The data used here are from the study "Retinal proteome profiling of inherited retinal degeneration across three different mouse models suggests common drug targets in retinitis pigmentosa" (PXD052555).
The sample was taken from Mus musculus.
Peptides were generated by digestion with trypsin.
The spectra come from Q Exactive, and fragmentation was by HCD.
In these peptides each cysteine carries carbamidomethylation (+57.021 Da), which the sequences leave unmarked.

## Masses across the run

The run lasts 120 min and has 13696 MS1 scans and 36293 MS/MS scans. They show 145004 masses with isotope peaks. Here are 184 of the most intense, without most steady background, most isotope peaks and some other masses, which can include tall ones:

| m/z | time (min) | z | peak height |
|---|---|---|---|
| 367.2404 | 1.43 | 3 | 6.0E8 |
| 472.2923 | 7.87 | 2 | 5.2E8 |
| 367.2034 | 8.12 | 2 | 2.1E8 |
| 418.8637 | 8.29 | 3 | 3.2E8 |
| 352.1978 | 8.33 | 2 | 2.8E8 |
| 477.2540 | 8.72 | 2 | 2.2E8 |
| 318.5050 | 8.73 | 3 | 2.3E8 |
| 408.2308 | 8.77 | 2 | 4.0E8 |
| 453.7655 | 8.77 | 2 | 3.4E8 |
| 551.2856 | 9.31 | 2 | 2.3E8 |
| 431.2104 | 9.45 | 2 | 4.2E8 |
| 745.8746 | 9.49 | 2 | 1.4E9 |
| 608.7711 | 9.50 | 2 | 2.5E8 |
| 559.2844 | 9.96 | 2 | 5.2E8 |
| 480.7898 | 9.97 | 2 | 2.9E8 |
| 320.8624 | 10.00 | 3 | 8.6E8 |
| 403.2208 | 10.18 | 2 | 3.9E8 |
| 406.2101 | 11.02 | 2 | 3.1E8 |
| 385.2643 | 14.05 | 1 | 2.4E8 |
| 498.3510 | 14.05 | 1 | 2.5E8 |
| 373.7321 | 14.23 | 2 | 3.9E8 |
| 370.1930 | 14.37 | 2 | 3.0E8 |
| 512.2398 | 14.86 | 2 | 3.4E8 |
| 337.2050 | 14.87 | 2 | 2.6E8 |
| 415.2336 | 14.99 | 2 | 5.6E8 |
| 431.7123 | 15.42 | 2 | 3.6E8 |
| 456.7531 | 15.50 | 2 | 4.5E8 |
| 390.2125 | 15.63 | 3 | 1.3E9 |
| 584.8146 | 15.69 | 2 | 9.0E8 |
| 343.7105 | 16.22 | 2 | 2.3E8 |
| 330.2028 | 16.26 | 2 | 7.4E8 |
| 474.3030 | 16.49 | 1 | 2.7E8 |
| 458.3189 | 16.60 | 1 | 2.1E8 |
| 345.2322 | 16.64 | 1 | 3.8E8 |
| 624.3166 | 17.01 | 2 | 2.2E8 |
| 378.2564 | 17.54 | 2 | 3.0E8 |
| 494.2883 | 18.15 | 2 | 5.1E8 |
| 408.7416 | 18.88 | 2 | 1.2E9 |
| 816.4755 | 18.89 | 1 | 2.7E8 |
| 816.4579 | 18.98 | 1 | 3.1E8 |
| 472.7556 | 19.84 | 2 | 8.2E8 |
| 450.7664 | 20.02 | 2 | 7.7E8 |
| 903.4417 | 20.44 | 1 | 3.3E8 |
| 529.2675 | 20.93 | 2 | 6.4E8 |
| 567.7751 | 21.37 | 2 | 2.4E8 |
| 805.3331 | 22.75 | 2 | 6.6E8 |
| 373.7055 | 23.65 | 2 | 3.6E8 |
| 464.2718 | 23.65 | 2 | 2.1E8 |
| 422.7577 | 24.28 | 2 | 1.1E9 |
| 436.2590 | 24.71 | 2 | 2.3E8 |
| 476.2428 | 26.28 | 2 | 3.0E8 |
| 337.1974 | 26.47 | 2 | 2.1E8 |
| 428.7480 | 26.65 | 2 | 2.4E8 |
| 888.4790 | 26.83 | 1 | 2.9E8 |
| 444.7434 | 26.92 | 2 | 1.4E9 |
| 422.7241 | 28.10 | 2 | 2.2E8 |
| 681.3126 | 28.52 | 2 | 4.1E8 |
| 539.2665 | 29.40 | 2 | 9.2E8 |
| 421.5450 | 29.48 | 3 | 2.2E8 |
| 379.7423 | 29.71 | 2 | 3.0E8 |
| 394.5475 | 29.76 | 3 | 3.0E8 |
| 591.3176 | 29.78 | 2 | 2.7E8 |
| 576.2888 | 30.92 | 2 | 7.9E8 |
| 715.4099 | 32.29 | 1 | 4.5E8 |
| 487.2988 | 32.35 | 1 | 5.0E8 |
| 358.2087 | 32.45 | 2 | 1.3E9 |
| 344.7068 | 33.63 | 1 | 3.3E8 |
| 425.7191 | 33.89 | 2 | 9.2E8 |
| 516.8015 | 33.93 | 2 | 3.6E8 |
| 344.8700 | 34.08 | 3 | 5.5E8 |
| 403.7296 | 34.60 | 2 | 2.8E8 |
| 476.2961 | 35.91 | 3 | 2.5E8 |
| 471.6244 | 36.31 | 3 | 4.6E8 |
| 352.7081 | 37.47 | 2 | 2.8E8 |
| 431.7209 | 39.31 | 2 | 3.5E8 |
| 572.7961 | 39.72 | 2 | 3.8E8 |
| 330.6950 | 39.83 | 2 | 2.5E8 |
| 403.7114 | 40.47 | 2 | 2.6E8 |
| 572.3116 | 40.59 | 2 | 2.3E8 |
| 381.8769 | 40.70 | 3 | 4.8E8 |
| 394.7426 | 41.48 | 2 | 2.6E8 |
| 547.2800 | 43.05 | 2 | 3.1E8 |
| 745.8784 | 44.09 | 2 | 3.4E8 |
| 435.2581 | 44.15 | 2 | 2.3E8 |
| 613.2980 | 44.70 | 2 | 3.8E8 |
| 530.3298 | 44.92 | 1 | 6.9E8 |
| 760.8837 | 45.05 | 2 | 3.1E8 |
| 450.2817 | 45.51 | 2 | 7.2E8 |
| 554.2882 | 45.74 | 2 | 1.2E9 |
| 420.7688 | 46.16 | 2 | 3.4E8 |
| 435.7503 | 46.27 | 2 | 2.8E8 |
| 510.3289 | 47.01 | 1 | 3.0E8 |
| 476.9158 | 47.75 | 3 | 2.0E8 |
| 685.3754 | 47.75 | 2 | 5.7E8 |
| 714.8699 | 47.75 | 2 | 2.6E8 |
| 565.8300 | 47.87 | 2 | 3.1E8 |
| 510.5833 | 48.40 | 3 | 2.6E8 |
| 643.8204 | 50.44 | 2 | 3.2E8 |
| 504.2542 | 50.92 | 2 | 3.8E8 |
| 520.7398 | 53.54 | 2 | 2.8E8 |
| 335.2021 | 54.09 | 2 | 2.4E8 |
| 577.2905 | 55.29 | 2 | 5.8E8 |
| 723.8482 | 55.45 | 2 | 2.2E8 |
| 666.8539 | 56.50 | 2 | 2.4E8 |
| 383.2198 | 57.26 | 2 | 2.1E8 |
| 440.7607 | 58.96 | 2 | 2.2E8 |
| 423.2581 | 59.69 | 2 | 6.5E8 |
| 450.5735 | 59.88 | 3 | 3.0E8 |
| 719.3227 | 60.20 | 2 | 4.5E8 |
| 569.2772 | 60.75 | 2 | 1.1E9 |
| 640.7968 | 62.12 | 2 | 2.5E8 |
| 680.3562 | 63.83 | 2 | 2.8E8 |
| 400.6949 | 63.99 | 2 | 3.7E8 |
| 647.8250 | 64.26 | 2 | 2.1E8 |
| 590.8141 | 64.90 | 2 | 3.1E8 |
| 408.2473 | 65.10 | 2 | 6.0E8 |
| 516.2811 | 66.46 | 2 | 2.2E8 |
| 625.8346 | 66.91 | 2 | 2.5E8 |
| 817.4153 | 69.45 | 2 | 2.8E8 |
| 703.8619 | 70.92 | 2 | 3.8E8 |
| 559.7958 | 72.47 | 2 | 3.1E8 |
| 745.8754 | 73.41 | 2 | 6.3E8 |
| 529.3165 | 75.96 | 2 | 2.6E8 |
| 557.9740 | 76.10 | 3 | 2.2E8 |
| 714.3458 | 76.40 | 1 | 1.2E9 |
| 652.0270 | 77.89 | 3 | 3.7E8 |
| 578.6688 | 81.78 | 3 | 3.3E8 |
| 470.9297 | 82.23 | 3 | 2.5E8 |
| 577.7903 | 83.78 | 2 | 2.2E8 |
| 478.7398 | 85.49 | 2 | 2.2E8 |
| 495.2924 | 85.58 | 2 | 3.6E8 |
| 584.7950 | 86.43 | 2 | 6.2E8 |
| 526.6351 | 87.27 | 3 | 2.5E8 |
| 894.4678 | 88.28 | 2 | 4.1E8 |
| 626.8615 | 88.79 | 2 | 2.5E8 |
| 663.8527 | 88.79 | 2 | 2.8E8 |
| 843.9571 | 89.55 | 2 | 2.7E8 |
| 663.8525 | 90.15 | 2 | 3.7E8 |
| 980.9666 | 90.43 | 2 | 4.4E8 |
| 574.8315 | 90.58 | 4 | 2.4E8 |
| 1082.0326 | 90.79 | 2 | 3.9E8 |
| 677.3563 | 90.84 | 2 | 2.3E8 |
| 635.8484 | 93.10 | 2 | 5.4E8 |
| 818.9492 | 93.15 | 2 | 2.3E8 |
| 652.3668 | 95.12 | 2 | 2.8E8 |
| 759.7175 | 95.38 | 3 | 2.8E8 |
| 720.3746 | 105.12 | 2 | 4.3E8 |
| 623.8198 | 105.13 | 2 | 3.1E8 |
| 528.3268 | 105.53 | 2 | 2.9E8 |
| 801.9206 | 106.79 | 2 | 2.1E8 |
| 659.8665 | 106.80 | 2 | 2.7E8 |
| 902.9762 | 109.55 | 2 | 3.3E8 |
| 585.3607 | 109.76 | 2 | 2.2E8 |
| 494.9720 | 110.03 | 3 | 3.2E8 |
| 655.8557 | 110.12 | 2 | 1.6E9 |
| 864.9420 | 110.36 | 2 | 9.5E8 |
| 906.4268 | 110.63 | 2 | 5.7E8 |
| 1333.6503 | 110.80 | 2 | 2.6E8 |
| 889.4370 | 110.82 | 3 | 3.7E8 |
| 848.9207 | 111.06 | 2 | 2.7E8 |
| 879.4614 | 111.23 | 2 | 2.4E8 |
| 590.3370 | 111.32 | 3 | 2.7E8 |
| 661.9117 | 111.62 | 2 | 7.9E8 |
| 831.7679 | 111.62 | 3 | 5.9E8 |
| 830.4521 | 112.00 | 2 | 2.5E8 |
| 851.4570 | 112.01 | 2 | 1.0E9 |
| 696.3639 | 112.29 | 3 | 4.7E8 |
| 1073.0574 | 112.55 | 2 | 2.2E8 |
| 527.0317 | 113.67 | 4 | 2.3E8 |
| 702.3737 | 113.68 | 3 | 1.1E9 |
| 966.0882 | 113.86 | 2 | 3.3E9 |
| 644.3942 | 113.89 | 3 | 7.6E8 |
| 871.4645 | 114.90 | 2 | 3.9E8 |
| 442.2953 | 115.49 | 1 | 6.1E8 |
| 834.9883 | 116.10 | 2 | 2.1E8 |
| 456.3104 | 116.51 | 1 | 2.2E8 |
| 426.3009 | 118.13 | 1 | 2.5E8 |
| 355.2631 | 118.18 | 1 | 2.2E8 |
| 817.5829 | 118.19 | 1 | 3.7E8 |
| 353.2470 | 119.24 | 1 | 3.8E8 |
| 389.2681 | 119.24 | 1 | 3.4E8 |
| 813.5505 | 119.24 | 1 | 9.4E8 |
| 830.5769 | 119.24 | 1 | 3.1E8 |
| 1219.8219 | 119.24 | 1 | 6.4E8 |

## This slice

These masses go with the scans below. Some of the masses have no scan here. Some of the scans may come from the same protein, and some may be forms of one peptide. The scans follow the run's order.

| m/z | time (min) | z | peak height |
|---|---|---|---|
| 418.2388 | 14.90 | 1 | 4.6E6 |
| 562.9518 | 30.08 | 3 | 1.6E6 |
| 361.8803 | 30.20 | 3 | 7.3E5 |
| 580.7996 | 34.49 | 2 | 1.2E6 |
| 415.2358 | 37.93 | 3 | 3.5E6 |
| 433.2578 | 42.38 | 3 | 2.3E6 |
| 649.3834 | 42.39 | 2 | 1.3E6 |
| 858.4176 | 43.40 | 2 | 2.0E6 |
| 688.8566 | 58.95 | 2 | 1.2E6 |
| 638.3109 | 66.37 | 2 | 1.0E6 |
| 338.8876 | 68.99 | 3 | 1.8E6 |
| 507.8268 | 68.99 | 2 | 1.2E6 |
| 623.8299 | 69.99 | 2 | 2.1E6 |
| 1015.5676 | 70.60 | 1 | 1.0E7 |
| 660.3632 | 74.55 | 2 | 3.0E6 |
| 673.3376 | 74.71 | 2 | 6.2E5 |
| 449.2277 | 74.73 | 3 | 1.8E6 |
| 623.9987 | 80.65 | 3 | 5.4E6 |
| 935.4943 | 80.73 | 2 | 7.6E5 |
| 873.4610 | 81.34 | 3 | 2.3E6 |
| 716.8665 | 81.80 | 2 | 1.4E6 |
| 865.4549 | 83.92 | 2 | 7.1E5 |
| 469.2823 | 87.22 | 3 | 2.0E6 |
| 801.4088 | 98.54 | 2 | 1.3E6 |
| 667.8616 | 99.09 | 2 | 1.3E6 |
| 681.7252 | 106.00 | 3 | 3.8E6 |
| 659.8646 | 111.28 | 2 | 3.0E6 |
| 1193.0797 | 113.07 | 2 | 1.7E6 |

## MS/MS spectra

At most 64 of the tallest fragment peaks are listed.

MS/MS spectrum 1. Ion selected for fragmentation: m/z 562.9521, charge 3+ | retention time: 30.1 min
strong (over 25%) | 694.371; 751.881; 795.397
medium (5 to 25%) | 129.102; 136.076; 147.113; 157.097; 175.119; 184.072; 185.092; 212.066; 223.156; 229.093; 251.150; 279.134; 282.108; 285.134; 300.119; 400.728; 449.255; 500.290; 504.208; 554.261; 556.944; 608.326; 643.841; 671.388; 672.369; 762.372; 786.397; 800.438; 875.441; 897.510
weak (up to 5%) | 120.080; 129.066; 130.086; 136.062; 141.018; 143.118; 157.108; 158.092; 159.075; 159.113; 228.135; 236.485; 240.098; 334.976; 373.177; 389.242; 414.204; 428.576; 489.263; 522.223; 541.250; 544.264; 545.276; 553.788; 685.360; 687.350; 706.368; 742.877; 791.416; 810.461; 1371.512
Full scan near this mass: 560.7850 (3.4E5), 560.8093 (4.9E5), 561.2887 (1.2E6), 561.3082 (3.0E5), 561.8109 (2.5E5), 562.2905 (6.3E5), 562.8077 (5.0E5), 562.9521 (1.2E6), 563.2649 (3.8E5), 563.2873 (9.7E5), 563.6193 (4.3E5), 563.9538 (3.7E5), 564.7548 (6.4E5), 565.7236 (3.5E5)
Leading candidate: PSDTASEATRPATLNR
Match probability: 99%
Interpreted peaks:
157.097  a2
157.108  y1-H2O
158.092  y1-NH3
159.075  internal AS
175.119  y1
185.092  b2
228.135  internal LN
282.108  b3-H2O
300.119  b3
500.290  y9 2+
556.944  parent-H2O 3+
608.326  y11 2+
643.841  y12 2+
671.388  y6
685.360  y13-H2O 2+
694.371  y13 2+
742.877  y14-H2O 2+
751.881  y14 2+
786.397  y15-H2O 2+
795.397  y15 2+
810.461  y7-NH3

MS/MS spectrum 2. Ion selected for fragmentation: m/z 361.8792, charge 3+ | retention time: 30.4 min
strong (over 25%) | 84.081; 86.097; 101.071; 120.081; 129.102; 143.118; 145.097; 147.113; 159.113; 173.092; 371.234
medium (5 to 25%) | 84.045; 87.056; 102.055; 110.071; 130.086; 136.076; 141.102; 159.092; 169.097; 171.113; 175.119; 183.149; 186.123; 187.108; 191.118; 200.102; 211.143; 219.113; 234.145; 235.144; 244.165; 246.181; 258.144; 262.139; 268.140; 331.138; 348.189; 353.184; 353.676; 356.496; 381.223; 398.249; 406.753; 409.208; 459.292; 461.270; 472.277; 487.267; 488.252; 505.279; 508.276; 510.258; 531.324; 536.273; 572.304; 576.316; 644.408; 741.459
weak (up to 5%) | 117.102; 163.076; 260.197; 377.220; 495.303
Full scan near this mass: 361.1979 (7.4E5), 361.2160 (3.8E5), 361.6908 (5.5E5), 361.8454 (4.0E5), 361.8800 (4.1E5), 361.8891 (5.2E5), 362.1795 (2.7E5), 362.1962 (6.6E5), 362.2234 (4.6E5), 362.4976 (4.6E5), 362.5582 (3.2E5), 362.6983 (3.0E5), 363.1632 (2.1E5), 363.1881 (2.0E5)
Leading candidate: QRLPQLNSK
Match probability: 99%
Interpreted peaks:
84.045  Q-NH3 immonium
84.081  K-NH3 immonium
86.097  L/I immonium
87.056  N immonium
101.071  a1
129.102  y1-H2O
130.086  y1-NH3
147.113  y1
191.118  b3-NH3 2+
234.145  y2
268.140  b2-NH3
348.189  y3
381.223  b3-NH3
398.249  b3
461.270  y4
495.303  b4
572.304  y5-NH3

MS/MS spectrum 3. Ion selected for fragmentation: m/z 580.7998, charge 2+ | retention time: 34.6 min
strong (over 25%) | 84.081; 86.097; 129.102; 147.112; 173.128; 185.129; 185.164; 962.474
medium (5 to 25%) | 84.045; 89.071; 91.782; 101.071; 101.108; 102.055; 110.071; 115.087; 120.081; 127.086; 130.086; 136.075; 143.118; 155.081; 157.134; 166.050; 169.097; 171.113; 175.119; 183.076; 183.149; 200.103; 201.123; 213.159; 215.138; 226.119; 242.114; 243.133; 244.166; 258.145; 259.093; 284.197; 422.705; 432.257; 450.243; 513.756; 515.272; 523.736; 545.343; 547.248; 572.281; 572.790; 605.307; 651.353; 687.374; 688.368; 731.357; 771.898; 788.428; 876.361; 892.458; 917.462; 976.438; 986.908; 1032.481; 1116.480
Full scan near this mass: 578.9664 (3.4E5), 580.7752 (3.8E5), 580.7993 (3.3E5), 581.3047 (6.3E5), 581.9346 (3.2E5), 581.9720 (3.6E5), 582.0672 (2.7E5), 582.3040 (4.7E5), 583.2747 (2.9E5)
Leading candidate: KDEENILSGR
Match probability: 99%
Interpreted peaks:
84.045  E-H2O immonium
84.081  K-NH3 immonium
86.097  L/I immonium
101.108  a1
102.055  E immonium
175.119  y1
226.119  b2-H2O
432.257  y4
545.343  y5
572.281  parent-NH3 2+
788.428  y7
917.462  y8
1032.481  y9

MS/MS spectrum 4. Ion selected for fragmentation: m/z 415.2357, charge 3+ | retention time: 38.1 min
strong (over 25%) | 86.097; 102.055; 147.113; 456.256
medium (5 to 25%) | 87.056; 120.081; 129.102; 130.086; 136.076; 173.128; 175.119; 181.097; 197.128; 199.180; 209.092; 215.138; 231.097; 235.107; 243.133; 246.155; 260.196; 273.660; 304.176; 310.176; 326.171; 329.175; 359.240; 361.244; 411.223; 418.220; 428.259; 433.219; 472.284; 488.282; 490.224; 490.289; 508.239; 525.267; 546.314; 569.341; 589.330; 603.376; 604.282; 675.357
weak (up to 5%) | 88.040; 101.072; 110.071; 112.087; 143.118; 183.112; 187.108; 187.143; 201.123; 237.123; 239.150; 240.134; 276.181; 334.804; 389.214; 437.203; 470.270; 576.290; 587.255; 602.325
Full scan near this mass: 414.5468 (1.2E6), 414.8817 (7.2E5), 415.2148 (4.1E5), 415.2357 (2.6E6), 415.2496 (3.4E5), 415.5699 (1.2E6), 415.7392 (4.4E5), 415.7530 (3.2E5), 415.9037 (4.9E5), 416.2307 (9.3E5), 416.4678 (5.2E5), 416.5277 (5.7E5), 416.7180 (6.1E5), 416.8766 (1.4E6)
Leading candidate: VRAELEGWRK
Match probability: 90%
Interpreted peaks:
86.097  L/I immonium
102.055  E immonium
112.087  R-NH3 immonium
120.081  b2-NH3 2+
129.102  y1-H2O
130.086  y1-NH3
147.113  y1
239.150  b2-NH3
273.660  y4 2+
329.175  y5-H2O 2+
428.259  a4
456.256  b4
470.270  internal RAEL
546.314  y4
569.341  b5
675.357  y5

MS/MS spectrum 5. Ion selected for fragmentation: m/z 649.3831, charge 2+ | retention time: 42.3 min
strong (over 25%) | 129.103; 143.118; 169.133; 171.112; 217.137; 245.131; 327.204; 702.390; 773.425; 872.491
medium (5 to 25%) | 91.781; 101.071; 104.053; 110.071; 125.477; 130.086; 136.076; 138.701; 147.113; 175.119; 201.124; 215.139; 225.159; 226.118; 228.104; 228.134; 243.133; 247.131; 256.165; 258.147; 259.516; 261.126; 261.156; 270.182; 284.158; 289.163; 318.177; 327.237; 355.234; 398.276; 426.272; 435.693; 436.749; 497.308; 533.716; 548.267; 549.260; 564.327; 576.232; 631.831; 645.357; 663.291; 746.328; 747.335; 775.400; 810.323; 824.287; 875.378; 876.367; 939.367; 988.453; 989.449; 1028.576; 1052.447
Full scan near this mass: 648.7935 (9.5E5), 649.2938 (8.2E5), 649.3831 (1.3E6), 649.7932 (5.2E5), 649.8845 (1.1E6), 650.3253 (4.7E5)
Leading candidate: AVVGVVAGGGRIDK
Match probability: 99%
Interpreted peaks:
129.103  y1-H2O
130.086  y1-NH3
143.118  a2
147.113  y1
171.112  b2
228.134  internal VAG
256.165  internal VVG
270.182  b3
327.204  b4
355.234  internal VVGV
398.276  a5
426.272  b5
436.749  y9 2+
564.327  y12 2+
645.357  y6
702.390  y7
773.425  y8
872.491  y9
1028.576  y11

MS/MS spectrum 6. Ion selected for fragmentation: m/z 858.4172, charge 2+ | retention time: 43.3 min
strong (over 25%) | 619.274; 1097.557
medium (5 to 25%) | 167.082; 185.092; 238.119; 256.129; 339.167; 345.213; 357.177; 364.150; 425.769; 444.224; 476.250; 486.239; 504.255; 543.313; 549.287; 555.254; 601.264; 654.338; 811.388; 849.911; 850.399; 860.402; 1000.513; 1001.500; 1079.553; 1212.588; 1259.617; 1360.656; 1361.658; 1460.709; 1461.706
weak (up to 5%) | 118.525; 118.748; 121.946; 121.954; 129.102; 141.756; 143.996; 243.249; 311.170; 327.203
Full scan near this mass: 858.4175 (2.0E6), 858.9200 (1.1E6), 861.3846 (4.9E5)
Leading candidate: PSATFDPGSGQQPTPTK
Match probability: 99%
Interpreted peaks:
129.102  y1-H2O
167.082  b2-H2O
185.092  b2
238.119  b3-H2O
256.129  b3
327.203  y3-H2O
339.167  b4-H2O
345.213  y3
357.177  b4
364.150  internal TFD
486.239  b5-H2O
543.313  y5
549.287  y11 2+
555.254  internal PGSGQQ
601.264  b6-H2O
619.274  b6
654.338  y6-NH3
849.911  parent-NH3 2+
1000.513  y10
1079.553  y11-H2O
1097.557  y11
1212.588  y12
1460.709  y14
1461.706  y14 13C

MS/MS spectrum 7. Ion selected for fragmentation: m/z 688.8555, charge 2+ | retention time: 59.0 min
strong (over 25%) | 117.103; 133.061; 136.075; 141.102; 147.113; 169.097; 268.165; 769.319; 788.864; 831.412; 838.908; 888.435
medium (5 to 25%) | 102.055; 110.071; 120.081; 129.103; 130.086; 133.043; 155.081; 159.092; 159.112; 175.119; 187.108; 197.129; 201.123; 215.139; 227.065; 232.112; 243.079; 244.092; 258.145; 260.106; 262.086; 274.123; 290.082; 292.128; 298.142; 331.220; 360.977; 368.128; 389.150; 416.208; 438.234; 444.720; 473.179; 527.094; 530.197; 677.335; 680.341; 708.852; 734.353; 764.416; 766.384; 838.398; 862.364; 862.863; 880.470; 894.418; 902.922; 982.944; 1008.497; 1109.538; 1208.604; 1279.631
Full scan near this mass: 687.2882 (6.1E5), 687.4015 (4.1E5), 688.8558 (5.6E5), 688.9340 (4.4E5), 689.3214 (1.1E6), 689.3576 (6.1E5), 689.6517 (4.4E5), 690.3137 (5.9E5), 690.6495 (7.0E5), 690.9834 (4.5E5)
Leading candidate: PAVTEDVNIYQK
Match probability: 99%
Interpreted peaks:
102.055  E immonium
129.103  y1-H2O
130.086  y1-NH3
136.075  Y immonium
141.102  a2
147.113  y1
169.097  b2
258.145  y2-NH3
268.165  b3
438.234  y3
680.341  parent-NH3 2+
764.416  y6
1008.497  y8
1109.538  y9
1208.604  y10
1279.631  y11

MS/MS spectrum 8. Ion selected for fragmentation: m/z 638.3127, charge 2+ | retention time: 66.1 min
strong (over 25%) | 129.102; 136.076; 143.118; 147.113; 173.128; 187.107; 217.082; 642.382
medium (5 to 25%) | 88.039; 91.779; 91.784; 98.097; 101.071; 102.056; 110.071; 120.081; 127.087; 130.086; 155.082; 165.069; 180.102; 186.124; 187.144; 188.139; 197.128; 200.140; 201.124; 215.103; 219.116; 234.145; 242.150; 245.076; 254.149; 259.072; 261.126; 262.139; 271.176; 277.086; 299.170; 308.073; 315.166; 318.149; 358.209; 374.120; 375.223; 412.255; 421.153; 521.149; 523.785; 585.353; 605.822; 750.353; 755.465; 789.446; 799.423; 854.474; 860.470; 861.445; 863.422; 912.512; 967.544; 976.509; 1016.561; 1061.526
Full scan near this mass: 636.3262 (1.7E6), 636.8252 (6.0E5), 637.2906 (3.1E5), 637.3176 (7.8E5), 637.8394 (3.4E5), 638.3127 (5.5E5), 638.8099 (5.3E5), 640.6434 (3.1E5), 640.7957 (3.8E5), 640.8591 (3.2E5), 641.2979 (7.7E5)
Leading candidate: DEEM(+15.99)IGPILDK
Match probability: 99%
Interpreted peaks:
88.039  a1
102.056  E immonium
129.102  y1-H2O
130.086  y1-NH3
147.113  y1
217.082  a2
245.076  b2
262.139  y2
318.149  internal M(+15.99)IG
374.120  b3
375.223  y3
521.149  b4
642.382  y6
755.465  y7
967.544  y9-CH4SO

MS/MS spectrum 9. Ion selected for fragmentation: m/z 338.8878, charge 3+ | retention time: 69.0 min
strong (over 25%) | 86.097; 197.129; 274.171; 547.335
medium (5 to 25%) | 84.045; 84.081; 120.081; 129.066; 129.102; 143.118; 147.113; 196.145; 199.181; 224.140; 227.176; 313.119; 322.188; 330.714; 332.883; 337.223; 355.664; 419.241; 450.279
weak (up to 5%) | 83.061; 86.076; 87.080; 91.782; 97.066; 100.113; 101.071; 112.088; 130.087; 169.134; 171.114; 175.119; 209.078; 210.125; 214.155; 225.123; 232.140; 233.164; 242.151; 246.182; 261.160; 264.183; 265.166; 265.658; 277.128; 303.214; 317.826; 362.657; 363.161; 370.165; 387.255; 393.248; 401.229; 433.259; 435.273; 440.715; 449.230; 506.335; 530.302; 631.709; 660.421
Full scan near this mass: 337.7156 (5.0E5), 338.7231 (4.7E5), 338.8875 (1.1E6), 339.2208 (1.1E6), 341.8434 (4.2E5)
Leading candidate: QILLPFRK
Match probability: 99%
Interpreted peaks:
84.045  Q-NH3 immonium
84.081  K-NH3 immonium
86.097  L/I immonium
101.071  a1
112.088  R-NH3 immonium
120.081  F immonium
129.102  y1-H2O
130.087  y1-NH3
147.113  y1
199.181  internal IL-CO
214.155  a2
224.140  b2-H2O
225.123  b2-NH3
227.176  internal IL
242.151  b2
265.658  y4-NH3 2+
274.171  y4 2+
303.214  y2
330.714  y5 2+
332.883  parent-H2O 3+
337.223  b3-H2O
387.255  y6 2+
401.229  internal PFR
433.259  y3-NH3
450.279  y3
547.335  y4
660.421  y5

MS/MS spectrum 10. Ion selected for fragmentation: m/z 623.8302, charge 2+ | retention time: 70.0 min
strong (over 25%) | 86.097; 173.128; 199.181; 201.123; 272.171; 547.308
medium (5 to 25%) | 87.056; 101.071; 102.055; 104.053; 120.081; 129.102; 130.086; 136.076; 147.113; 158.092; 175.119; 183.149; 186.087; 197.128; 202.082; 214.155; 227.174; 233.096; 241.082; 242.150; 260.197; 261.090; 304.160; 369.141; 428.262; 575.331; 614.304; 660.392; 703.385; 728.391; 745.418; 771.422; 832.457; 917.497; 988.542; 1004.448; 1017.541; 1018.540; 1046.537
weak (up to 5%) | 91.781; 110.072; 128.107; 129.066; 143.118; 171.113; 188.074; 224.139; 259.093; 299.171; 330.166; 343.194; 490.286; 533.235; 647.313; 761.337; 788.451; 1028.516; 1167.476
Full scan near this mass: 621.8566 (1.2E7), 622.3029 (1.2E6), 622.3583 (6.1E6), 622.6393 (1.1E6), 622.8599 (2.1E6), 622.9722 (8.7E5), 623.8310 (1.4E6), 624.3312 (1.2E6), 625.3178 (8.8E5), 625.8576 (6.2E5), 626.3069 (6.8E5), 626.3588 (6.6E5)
Leading candidate: SIEEQLGTEIK
Match probability: 99%
Interpreted peaks:
86.097  L/I immonium
101.071  Q immonium
102.055  E immonium
129.102  y1-H2O
130.086  y1-NH3
143.118  internal LG-CO
147.113  y1
171.113  internal LG
173.128  a2
201.123  b2
214.155  internal QL-CO
241.082  internal EE-H2O
242.150  internal QL
259.093  internal EE
260.197  y2
299.171  internal QLG
330.166  b3
490.286  y4
547.308  y5
660.392  y6
771.422  y7-NH3
788.451  y7
917.497  y8
1046.537  y9

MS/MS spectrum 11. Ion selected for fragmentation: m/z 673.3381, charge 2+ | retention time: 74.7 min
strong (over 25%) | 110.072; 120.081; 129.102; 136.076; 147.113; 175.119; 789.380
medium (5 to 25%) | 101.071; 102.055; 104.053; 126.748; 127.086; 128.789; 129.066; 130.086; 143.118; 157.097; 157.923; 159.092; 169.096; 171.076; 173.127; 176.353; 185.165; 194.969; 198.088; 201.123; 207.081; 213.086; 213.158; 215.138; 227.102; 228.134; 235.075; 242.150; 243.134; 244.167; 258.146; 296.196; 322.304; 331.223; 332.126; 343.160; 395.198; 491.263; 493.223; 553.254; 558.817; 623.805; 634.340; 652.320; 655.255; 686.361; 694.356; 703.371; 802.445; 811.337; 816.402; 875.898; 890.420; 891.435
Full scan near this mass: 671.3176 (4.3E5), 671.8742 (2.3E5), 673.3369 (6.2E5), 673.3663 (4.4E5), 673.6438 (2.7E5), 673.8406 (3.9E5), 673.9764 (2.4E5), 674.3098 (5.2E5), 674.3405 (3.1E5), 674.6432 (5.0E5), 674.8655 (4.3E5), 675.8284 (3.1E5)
Leading candidate: VGADLTHVFCAR
Match probability: 99%
Interpreted peaks:
110.072  H immonium
120.081  F immonium
129.102  a2
157.097  b2
175.119  y1
228.134  b3
343.160  b4
395.198  y6 2+
553.254  y4
623.805  y11 2+
652.320  y5
694.356  b7
789.380  y6
890.420  y7

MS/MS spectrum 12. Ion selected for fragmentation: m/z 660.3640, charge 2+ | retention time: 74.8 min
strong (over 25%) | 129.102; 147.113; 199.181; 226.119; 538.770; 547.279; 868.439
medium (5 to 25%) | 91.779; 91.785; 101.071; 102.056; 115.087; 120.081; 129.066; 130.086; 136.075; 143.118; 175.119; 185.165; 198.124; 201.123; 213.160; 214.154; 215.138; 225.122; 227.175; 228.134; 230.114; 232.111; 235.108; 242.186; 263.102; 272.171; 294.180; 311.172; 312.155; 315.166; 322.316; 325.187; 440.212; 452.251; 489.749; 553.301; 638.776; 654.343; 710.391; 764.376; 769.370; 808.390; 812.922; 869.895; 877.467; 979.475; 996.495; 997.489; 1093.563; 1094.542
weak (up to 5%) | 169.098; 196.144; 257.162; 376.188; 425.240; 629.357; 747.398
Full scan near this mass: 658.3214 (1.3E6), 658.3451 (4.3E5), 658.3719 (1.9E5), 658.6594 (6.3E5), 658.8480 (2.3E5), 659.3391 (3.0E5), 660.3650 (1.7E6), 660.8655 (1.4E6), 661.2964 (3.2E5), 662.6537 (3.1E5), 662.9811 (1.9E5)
Leading candidate: LLPQVDTTGTFK
Match probability: 99%
Interpreted peaks:
101.071  Q immonium
120.081  F immonium
129.102  y1-H2O
130.086  y1-NH3
147.113  y1
198.124  internal PQ-CO
199.181  a2
226.119  internal PQ
227.175  b2
228.134  internal QV
294.180  y2
325.187  internal PQV
376.188  y7-H2O 2+
440.212  internal PQVD
452.251  y4
489.749  y9-H2O 2+
538.770  y10-NH3 2+
547.279  y10 2+
553.301  y5
654.343  y6
769.370  y7
868.439  y8
979.475  y9-NH3
996.495  y9
1093.563  y10

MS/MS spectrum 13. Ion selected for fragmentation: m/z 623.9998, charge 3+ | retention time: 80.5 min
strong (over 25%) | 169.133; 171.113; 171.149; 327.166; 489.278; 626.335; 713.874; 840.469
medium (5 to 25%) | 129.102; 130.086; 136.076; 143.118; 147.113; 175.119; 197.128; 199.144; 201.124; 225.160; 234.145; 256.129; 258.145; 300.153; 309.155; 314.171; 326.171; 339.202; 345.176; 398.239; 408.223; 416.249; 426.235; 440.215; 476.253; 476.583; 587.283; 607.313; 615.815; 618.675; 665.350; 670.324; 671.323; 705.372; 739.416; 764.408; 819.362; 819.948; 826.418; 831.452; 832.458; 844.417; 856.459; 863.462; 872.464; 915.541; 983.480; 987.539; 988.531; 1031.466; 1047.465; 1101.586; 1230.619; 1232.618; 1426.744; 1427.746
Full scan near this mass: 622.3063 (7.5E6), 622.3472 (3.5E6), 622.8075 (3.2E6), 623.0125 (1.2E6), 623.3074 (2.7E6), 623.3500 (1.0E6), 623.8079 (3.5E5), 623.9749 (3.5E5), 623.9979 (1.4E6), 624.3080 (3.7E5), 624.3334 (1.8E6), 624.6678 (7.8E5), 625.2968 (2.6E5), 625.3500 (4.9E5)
Leading candidate: VASSVPVENFTIHGGLSR
Match probability: 99%
Interpreted peaks:
143.118  a2
169.133  internal VP-CO
171.113  b2
175.119  y1
197.128  internal VP
201.124  internal LS
258.145  b3
326.171  internal PVE
327.166  b4-H2O
345.176  b4
426.235  b5-H2O
440.215  internal PVEN
476.253  internal NFTI
489.278  y5
587.283  internal PVENF
615.815  y11 2+
626.335  y6
665.350  y12 2+
713.874  y13 2+
739.416  y7
840.469  y8
987.539  y9
1101.586  y10
1230.619  y11
1426.744  y13
1427.746  y13 13C

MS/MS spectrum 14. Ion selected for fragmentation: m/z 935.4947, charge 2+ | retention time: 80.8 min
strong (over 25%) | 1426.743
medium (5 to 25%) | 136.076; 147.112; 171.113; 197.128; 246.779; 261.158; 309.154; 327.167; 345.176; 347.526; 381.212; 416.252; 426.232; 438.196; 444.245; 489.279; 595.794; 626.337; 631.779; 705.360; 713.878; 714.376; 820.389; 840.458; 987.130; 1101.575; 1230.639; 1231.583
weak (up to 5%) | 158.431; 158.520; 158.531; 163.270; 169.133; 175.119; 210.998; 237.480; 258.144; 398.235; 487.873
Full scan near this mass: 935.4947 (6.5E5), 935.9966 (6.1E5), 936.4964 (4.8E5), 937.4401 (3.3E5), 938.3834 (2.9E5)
The same neutral mass as scan 13, in a different charge state and at about the same time. The peaks in common include that scan's y1, y5, y6, y8, y10, y11, y13 and y13 2+.
Leading candidate: VASSVPVENFTIHGGLSR
Match probability: 99%
Interpreted peaks:
169.133  internal VP-CO
171.113  b2
175.119  y1
197.128  internal VP
258.144  b3
327.167  b4-H2O
345.176  b4
416.252  a5
426.232  b5-H2O
444.245  b5
489.279  y5
626.337  y6
705.360  y13-NH3 2+
713.878  y13 2+
714.376  y13 2+ 13C
840.458  y8
1101.575  y10
1230.639  y11
1426.743  y13

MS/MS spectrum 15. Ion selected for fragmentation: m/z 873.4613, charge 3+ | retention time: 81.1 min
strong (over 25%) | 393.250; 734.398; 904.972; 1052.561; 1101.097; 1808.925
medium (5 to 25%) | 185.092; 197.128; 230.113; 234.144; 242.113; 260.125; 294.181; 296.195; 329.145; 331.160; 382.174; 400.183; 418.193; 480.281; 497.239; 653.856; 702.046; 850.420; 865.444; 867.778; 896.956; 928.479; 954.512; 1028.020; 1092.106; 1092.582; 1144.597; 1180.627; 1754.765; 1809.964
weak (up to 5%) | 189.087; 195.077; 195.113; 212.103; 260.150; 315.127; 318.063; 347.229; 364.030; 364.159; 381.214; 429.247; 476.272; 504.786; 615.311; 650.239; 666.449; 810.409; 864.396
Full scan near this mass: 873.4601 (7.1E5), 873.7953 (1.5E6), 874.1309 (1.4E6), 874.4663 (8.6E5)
Leading candidate: TSAASPPVVPSAEQPRPIVEEELSK
Match probability: 90%
Interpreted peaks:
185.092  internal SP
189.087  b2
195.113  internal PP
197.128  internal PV
212.103  internal SAA-H2O
230.113  internal SAA
234.144  y2
242.113  b3-H2O
260.125  b3
294.181  internal PPV
296.195  internal PVV
329.145  internal AEQ
331.160  b4
347.229  y3
381.214  internal SPPV
393.250  internal PPVV
400.183  b5-H2O
418.193  b5
476.272  y4
480.281  internal PVVPS
497.239  b6-H2O
867.778  parent-NH3 3+
904.972  y16 2+
954.512  y17 2+
1052.561  y19 2+
1092.106  y20-H2O 2+
1092.582  y20-NH3 2+
1101.097  y20 2+
1144.597  y21 2+
1808.925  y16

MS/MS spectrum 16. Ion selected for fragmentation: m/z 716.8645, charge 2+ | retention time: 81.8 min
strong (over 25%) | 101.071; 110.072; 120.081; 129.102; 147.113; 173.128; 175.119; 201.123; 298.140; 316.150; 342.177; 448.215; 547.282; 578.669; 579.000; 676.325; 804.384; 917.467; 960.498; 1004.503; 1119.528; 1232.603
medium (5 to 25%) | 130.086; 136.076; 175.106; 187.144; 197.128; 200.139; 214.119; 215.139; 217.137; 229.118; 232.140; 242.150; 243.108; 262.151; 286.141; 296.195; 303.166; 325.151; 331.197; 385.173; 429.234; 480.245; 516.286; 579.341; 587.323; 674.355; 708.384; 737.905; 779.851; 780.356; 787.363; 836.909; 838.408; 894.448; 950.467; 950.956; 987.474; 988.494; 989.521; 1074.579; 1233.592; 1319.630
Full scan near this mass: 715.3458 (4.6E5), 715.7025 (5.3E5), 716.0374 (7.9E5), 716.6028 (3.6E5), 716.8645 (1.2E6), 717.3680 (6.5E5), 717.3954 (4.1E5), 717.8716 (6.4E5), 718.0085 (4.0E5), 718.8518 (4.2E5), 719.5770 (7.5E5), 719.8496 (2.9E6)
Leading candidate: ISIDSIQEVSEGR
Match probability: 99%
Interpreted peaks:
101.071  Q immonium
173.128  a2
175.119  y1
201.123  b2
232.140  y2
296.195  b3-H2O
298.140  internal SID-H2O
316.150  internal SID
429.234  b4
448.215  y4
547.282  y5
676.325  y6
787.363  y7-NH3
804.384  y7
917.467  y8
987.474  y9-NH3
1004.503  y9
1119.528  y10
1232.603  y11

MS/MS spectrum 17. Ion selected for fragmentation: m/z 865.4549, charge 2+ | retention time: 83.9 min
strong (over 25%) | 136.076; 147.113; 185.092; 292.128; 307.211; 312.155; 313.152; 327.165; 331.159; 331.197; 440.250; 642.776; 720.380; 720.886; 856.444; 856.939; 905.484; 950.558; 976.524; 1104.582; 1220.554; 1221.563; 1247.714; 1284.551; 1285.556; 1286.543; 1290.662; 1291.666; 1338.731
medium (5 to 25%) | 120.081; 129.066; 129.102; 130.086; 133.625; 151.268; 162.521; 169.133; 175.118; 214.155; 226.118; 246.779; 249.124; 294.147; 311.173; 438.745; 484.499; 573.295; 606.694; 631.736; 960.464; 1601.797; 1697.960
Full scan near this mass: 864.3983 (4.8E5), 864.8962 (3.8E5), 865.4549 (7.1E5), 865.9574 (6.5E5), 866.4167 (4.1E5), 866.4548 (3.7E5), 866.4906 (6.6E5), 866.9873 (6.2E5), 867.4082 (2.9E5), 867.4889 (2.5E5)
Leading candidate: KPVDWGAASPAIQSFR
Match probability: 90%
Interpreted peaks:
120.081  F immonium
175.118  y1
307.211  b3-H2O
312.155  internal PVD
327.165  internal AASP
440.250  b4
856.444  parent-H2O 2+
856.939  parent-NH3 2+
905.484  y8
976.524  y9
1104.582  y11
1290.662  y12
1291.666  y12 13C
1601.797  y15

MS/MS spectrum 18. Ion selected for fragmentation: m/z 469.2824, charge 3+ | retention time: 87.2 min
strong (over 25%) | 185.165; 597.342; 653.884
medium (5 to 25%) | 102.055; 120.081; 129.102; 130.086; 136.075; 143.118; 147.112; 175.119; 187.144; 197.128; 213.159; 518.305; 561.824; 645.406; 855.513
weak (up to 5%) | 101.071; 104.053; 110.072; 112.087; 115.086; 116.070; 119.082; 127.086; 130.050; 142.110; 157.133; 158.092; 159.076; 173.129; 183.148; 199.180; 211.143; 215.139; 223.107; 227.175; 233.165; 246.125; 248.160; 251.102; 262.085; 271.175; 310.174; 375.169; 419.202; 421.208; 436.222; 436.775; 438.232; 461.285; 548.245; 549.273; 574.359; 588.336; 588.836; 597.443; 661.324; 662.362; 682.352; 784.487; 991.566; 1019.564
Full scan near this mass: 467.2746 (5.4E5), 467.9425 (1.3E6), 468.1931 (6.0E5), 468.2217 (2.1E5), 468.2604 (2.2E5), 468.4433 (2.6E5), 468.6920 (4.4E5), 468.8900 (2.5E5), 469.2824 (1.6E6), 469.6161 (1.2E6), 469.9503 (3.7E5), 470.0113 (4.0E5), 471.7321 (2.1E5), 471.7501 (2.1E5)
Leading candidate: VLASYARPIFLR
Match probability: 99%
Interpreted peaks:
112.087  R-NH3 immonium
120.081  F immonium
136.075  Y immonium
158.092  y1-NH3
159.076  internal AS
175.119  y1
183.148  internal PI-CO
185.165  a2
211.143  internal PI
213.159  b2
223.107  internal SY-CO
251.102  internal SY
271.175  y2-NH3
436.775  y7 2+
518.305  y8 2+
561.824  y9 2+
588.336  y10-H2O 2+
588.836  y10-H2O 2+ 13C
597.342  y10 2+
645.406  y5
653.884  y11 2+
784.487  y6-NH3
855.513  y7-NH3

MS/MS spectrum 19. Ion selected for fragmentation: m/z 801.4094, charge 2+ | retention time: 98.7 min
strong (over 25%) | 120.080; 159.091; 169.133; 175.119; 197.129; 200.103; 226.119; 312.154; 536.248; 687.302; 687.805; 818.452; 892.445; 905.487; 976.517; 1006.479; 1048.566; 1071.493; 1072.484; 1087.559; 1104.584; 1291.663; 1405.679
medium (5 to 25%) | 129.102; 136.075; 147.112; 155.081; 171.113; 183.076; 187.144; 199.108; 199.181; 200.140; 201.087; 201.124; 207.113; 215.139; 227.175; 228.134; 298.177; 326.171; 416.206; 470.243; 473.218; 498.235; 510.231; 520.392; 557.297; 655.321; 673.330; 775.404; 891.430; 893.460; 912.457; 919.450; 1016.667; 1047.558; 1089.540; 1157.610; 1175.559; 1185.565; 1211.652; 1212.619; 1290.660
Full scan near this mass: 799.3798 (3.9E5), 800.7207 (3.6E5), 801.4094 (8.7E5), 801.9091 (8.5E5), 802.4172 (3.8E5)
Against scan 17, the neutral mass is about 128.09 Da lighter. The peaks in common include scan 17's y1, y8, y9, y11 and y12. Moved by the same mass: scan 17's b4 to 312.154 (b3 here).
Leading candidate: PVDWGAASPAIQSFR
Match probability: 99%
Interpreted peaks:
120.080  F immonium
159.091  W immonium
169.133  a2
175.119  y1
197.129  b2
200.103  internal GAA
312.154  b3
470.243  a4
498.235  b4
818.452  y7
905.487  y8
976.517  y9
1047.558  y10
1087.559  y11-NH3
1104.584  y11
1290.660  y12
1291.663  y12 13C
1405.679  y13

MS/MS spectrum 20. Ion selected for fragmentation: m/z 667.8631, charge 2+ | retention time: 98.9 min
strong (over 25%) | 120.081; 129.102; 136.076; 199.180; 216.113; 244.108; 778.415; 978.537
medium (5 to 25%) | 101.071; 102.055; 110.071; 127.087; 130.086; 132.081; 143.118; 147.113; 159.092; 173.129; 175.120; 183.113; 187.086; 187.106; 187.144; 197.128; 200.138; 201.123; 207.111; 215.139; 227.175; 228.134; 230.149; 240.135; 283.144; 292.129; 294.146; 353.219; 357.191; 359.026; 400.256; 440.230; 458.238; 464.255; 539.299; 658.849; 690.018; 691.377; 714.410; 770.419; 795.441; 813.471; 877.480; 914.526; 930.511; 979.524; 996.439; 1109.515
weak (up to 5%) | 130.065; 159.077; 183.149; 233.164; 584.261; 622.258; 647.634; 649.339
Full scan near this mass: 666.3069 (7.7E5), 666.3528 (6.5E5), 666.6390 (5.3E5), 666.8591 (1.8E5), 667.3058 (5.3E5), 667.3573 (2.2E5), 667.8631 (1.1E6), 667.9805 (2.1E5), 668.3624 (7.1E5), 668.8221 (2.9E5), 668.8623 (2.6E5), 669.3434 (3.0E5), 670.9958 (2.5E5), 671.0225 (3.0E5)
Leading candidate: GWLTVSNIGIM(+15.99)K
Match probability: 99%
Interpreted peaks:
129.102  y1-H2O
130.086  y1-NH3
147.113  y1
159.092  W immonium
216.113  a2
230.149  y2-CH4SO
244.108  b2
294.146  y2
357.191  b3
400.256  y4-CH4SO
440.230  b4-H2O
458.238  b4
464.255  y4
539.299  b5-H2O
658.849  parent-H2O 2+
691.377  y6
714.410  y7-CH4SO
778.415  y7
877.480  y8
914.526  y9-CH4SO
978.537  y9

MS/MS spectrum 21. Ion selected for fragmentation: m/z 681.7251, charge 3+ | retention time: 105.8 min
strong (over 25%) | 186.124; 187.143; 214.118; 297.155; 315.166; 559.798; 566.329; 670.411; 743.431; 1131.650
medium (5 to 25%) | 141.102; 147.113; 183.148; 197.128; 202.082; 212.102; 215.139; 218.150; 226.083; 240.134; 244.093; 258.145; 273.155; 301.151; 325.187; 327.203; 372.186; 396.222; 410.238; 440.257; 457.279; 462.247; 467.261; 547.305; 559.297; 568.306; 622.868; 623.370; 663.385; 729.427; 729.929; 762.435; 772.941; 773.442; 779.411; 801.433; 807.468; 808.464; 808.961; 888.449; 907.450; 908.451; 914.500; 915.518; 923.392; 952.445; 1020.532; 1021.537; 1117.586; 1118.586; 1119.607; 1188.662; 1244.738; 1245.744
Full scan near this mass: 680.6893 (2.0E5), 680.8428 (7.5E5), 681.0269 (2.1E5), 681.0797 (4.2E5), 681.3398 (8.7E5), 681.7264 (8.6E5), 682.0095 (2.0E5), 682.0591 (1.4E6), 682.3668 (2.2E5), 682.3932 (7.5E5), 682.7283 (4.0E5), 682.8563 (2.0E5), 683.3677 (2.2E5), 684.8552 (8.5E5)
Leading candidate: not identified

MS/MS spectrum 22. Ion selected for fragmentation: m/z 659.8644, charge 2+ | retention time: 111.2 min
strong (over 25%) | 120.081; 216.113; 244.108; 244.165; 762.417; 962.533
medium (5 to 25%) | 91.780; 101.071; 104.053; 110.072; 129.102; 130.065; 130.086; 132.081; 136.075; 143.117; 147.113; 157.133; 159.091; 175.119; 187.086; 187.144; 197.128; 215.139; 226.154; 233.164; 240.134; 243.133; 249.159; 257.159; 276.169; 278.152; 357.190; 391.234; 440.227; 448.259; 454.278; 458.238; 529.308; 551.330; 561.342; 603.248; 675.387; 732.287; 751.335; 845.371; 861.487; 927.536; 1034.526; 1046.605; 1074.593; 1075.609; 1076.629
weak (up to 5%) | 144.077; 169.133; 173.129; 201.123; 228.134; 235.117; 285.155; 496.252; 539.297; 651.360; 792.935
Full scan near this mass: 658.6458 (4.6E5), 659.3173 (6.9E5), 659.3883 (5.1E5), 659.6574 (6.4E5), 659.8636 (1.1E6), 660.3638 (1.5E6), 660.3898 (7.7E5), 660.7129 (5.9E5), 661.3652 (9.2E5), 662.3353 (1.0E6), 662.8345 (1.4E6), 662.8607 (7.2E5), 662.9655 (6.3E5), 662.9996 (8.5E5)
Compared with scan 20, the neutral mass is about 16.00 Da lighter. Recurring here: that scan's b2, b3, b4 and y1. Moved by the same mass: that scan's y2 to 278.152, y4 to 448.259, y6 to 675.387, y7 to 762.417, y8 to 861.487.
Leading candidate: GWLTVSNIGIMK
Match probability: 99%
Interpreted peaks:
104.053  M immonium
129.102  y1-H2O
130.086  y1-NH3
147.113  y1
159.091  W immonium
173.129  internal TV-CO
187.144  internal LT-CO
197.128  internal LT-H2O
201.123  internal TV
215.139  internal LT
216.113  a2
228.134  internal NI
244.108  b2
278.152  y2
285.155  internal NIG
357.190  b3
391.234  y3
440.227  b4-H2O
448.259  y4
458.238  b4
529.308  y10-H2O 2+
539.297  b5-H2O
561.342  y5
675.387  y6
762.417  y7
861.487  y8
962.533  y9
1075.609  y10

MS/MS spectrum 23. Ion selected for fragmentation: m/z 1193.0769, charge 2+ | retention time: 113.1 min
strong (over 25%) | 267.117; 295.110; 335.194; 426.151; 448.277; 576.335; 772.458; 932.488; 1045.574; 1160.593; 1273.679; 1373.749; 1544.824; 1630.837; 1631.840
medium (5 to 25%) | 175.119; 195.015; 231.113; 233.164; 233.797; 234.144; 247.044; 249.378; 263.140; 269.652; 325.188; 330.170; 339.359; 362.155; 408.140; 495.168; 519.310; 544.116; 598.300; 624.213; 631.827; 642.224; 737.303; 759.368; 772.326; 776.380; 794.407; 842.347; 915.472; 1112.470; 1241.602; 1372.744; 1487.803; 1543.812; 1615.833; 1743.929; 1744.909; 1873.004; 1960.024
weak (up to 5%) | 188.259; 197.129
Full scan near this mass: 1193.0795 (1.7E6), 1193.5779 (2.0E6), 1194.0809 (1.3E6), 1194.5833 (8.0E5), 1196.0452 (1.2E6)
Leading candidate: M(+15.99)FMSELSGNVIDICPVGALTSK
Match probability: 98%
Interpreted peaks:
197.129  internal PV
231.113  b2-CH4SO
234.144  y2
267.117  a2
295.110  b2
325.188  internal PVGA
335.194  y3
362.155  b3-CH4SO
408.140  b3-H2O
426.151  b3
448.277  y4
495.168  b4-H2O
519.310  y5
576.335  y6
624.213  b5-H2O
642.224  b5
737.303  b6-H2O
772.458  y8
842.347  b7
915.472  y9-NH3
932.488  y9
1045.574  y10
1112.470  b10
1160.593  y11
1273.679  y12
1372.744  y13
1373.749  y13 13C
1543.812  y15
1544.824  y15 13C
1630.837  y16
1631.840  y16 13C
1743.929  y17
1873.004  y18
1960.024  y19

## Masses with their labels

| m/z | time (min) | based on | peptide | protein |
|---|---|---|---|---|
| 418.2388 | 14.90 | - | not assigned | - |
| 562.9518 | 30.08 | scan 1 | PSDTASEATRPATLNR | Eif4g1 |
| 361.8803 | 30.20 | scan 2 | QRLPQLNSK | Phyhipl |
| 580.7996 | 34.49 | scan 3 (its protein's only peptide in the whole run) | KDEENILSGR | Gpalpp1 (rests on one peptide) |
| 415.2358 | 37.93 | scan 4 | VRAELEGWRK | Slmap |
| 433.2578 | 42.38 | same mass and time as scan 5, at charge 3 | AVVGVVAGGGRIDK | Rpl8 |
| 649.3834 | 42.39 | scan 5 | AVVGVVAGGGRIDK | Rpl8 |
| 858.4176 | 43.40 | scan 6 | PSATFDPGSGQQPTPTK | Casz1 |
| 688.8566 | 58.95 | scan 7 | PAVTEDVNIYQK | Casz1 |
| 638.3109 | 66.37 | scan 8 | DEEM(+15.99)IGPILDK | Ola1 |
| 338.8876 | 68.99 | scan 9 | QILLPFRK | Ogdh |
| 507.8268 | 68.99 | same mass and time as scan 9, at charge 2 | QILLPFRK | Ogdh |
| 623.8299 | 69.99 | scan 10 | SIEEQLGTEIK | Ddx6 |
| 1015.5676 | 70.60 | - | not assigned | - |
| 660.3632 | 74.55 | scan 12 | LLPQVDTTGTFK | Slc27a1 |
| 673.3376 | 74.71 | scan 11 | VGADLTHVFCAR | Naxd |
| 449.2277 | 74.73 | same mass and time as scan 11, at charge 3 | VGADLTHVFCAR | Naxd |
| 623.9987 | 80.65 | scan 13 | VASSVPVENFTIHGGLSR | Ogdh |
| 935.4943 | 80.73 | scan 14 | VASSVPVENFTIHGGLSR | Ogdh |
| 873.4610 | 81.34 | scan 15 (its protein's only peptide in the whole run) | TSAASPPVVPSAEQPRPIVEEELSK | Ppp1r2 (rests on one peptide) |
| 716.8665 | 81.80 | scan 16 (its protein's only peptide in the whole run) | ISIDSIQEVSEGR | Plch2 (rests on one peptide) |
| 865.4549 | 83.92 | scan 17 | KPVDWGAASPAIQSFR | Crygs |
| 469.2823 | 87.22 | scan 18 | VLASYARPIFLR | Slc27a1 |
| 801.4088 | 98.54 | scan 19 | PVDWGAASPAIQSFR | Crygs |
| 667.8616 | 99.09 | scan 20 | GWLTVSNIGIM(+15.99)K | Dnm3 |
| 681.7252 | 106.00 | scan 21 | not assigned | - |
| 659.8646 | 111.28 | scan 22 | GWLTVSNIGIMK | Dnm3 |
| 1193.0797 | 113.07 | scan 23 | M(+15.99)FMSELSGNVIDICPVGALTSK | Ndufs1 |

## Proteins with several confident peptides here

- Scans 6 and 7: 2 peptides of Zinc finger protein castor homolog 1 (Casz1, Q9CWL2). These scans cover residues 454-465 and 888-904 of its 1761 residues.
- Scans 9, 13 and 14: 2 peptides of 2-oxoglutarate dehydrogenase complex component E1 (Ogdh, Q60597). These scans cover residues 620-637 and 845-852 of its 1023 residues.
- Scans 12 and 18: 2 peptides of Long-chain fatty acid transport protein 1 (Slc27a1, Q60714). These scans cover residues 575-598 of its 646 residues.
- Scans 17 and 19: 2 peptides of Gamma-crystallin S (Crygs, O35486). These scans cover residues 159-174 of its 178 residues.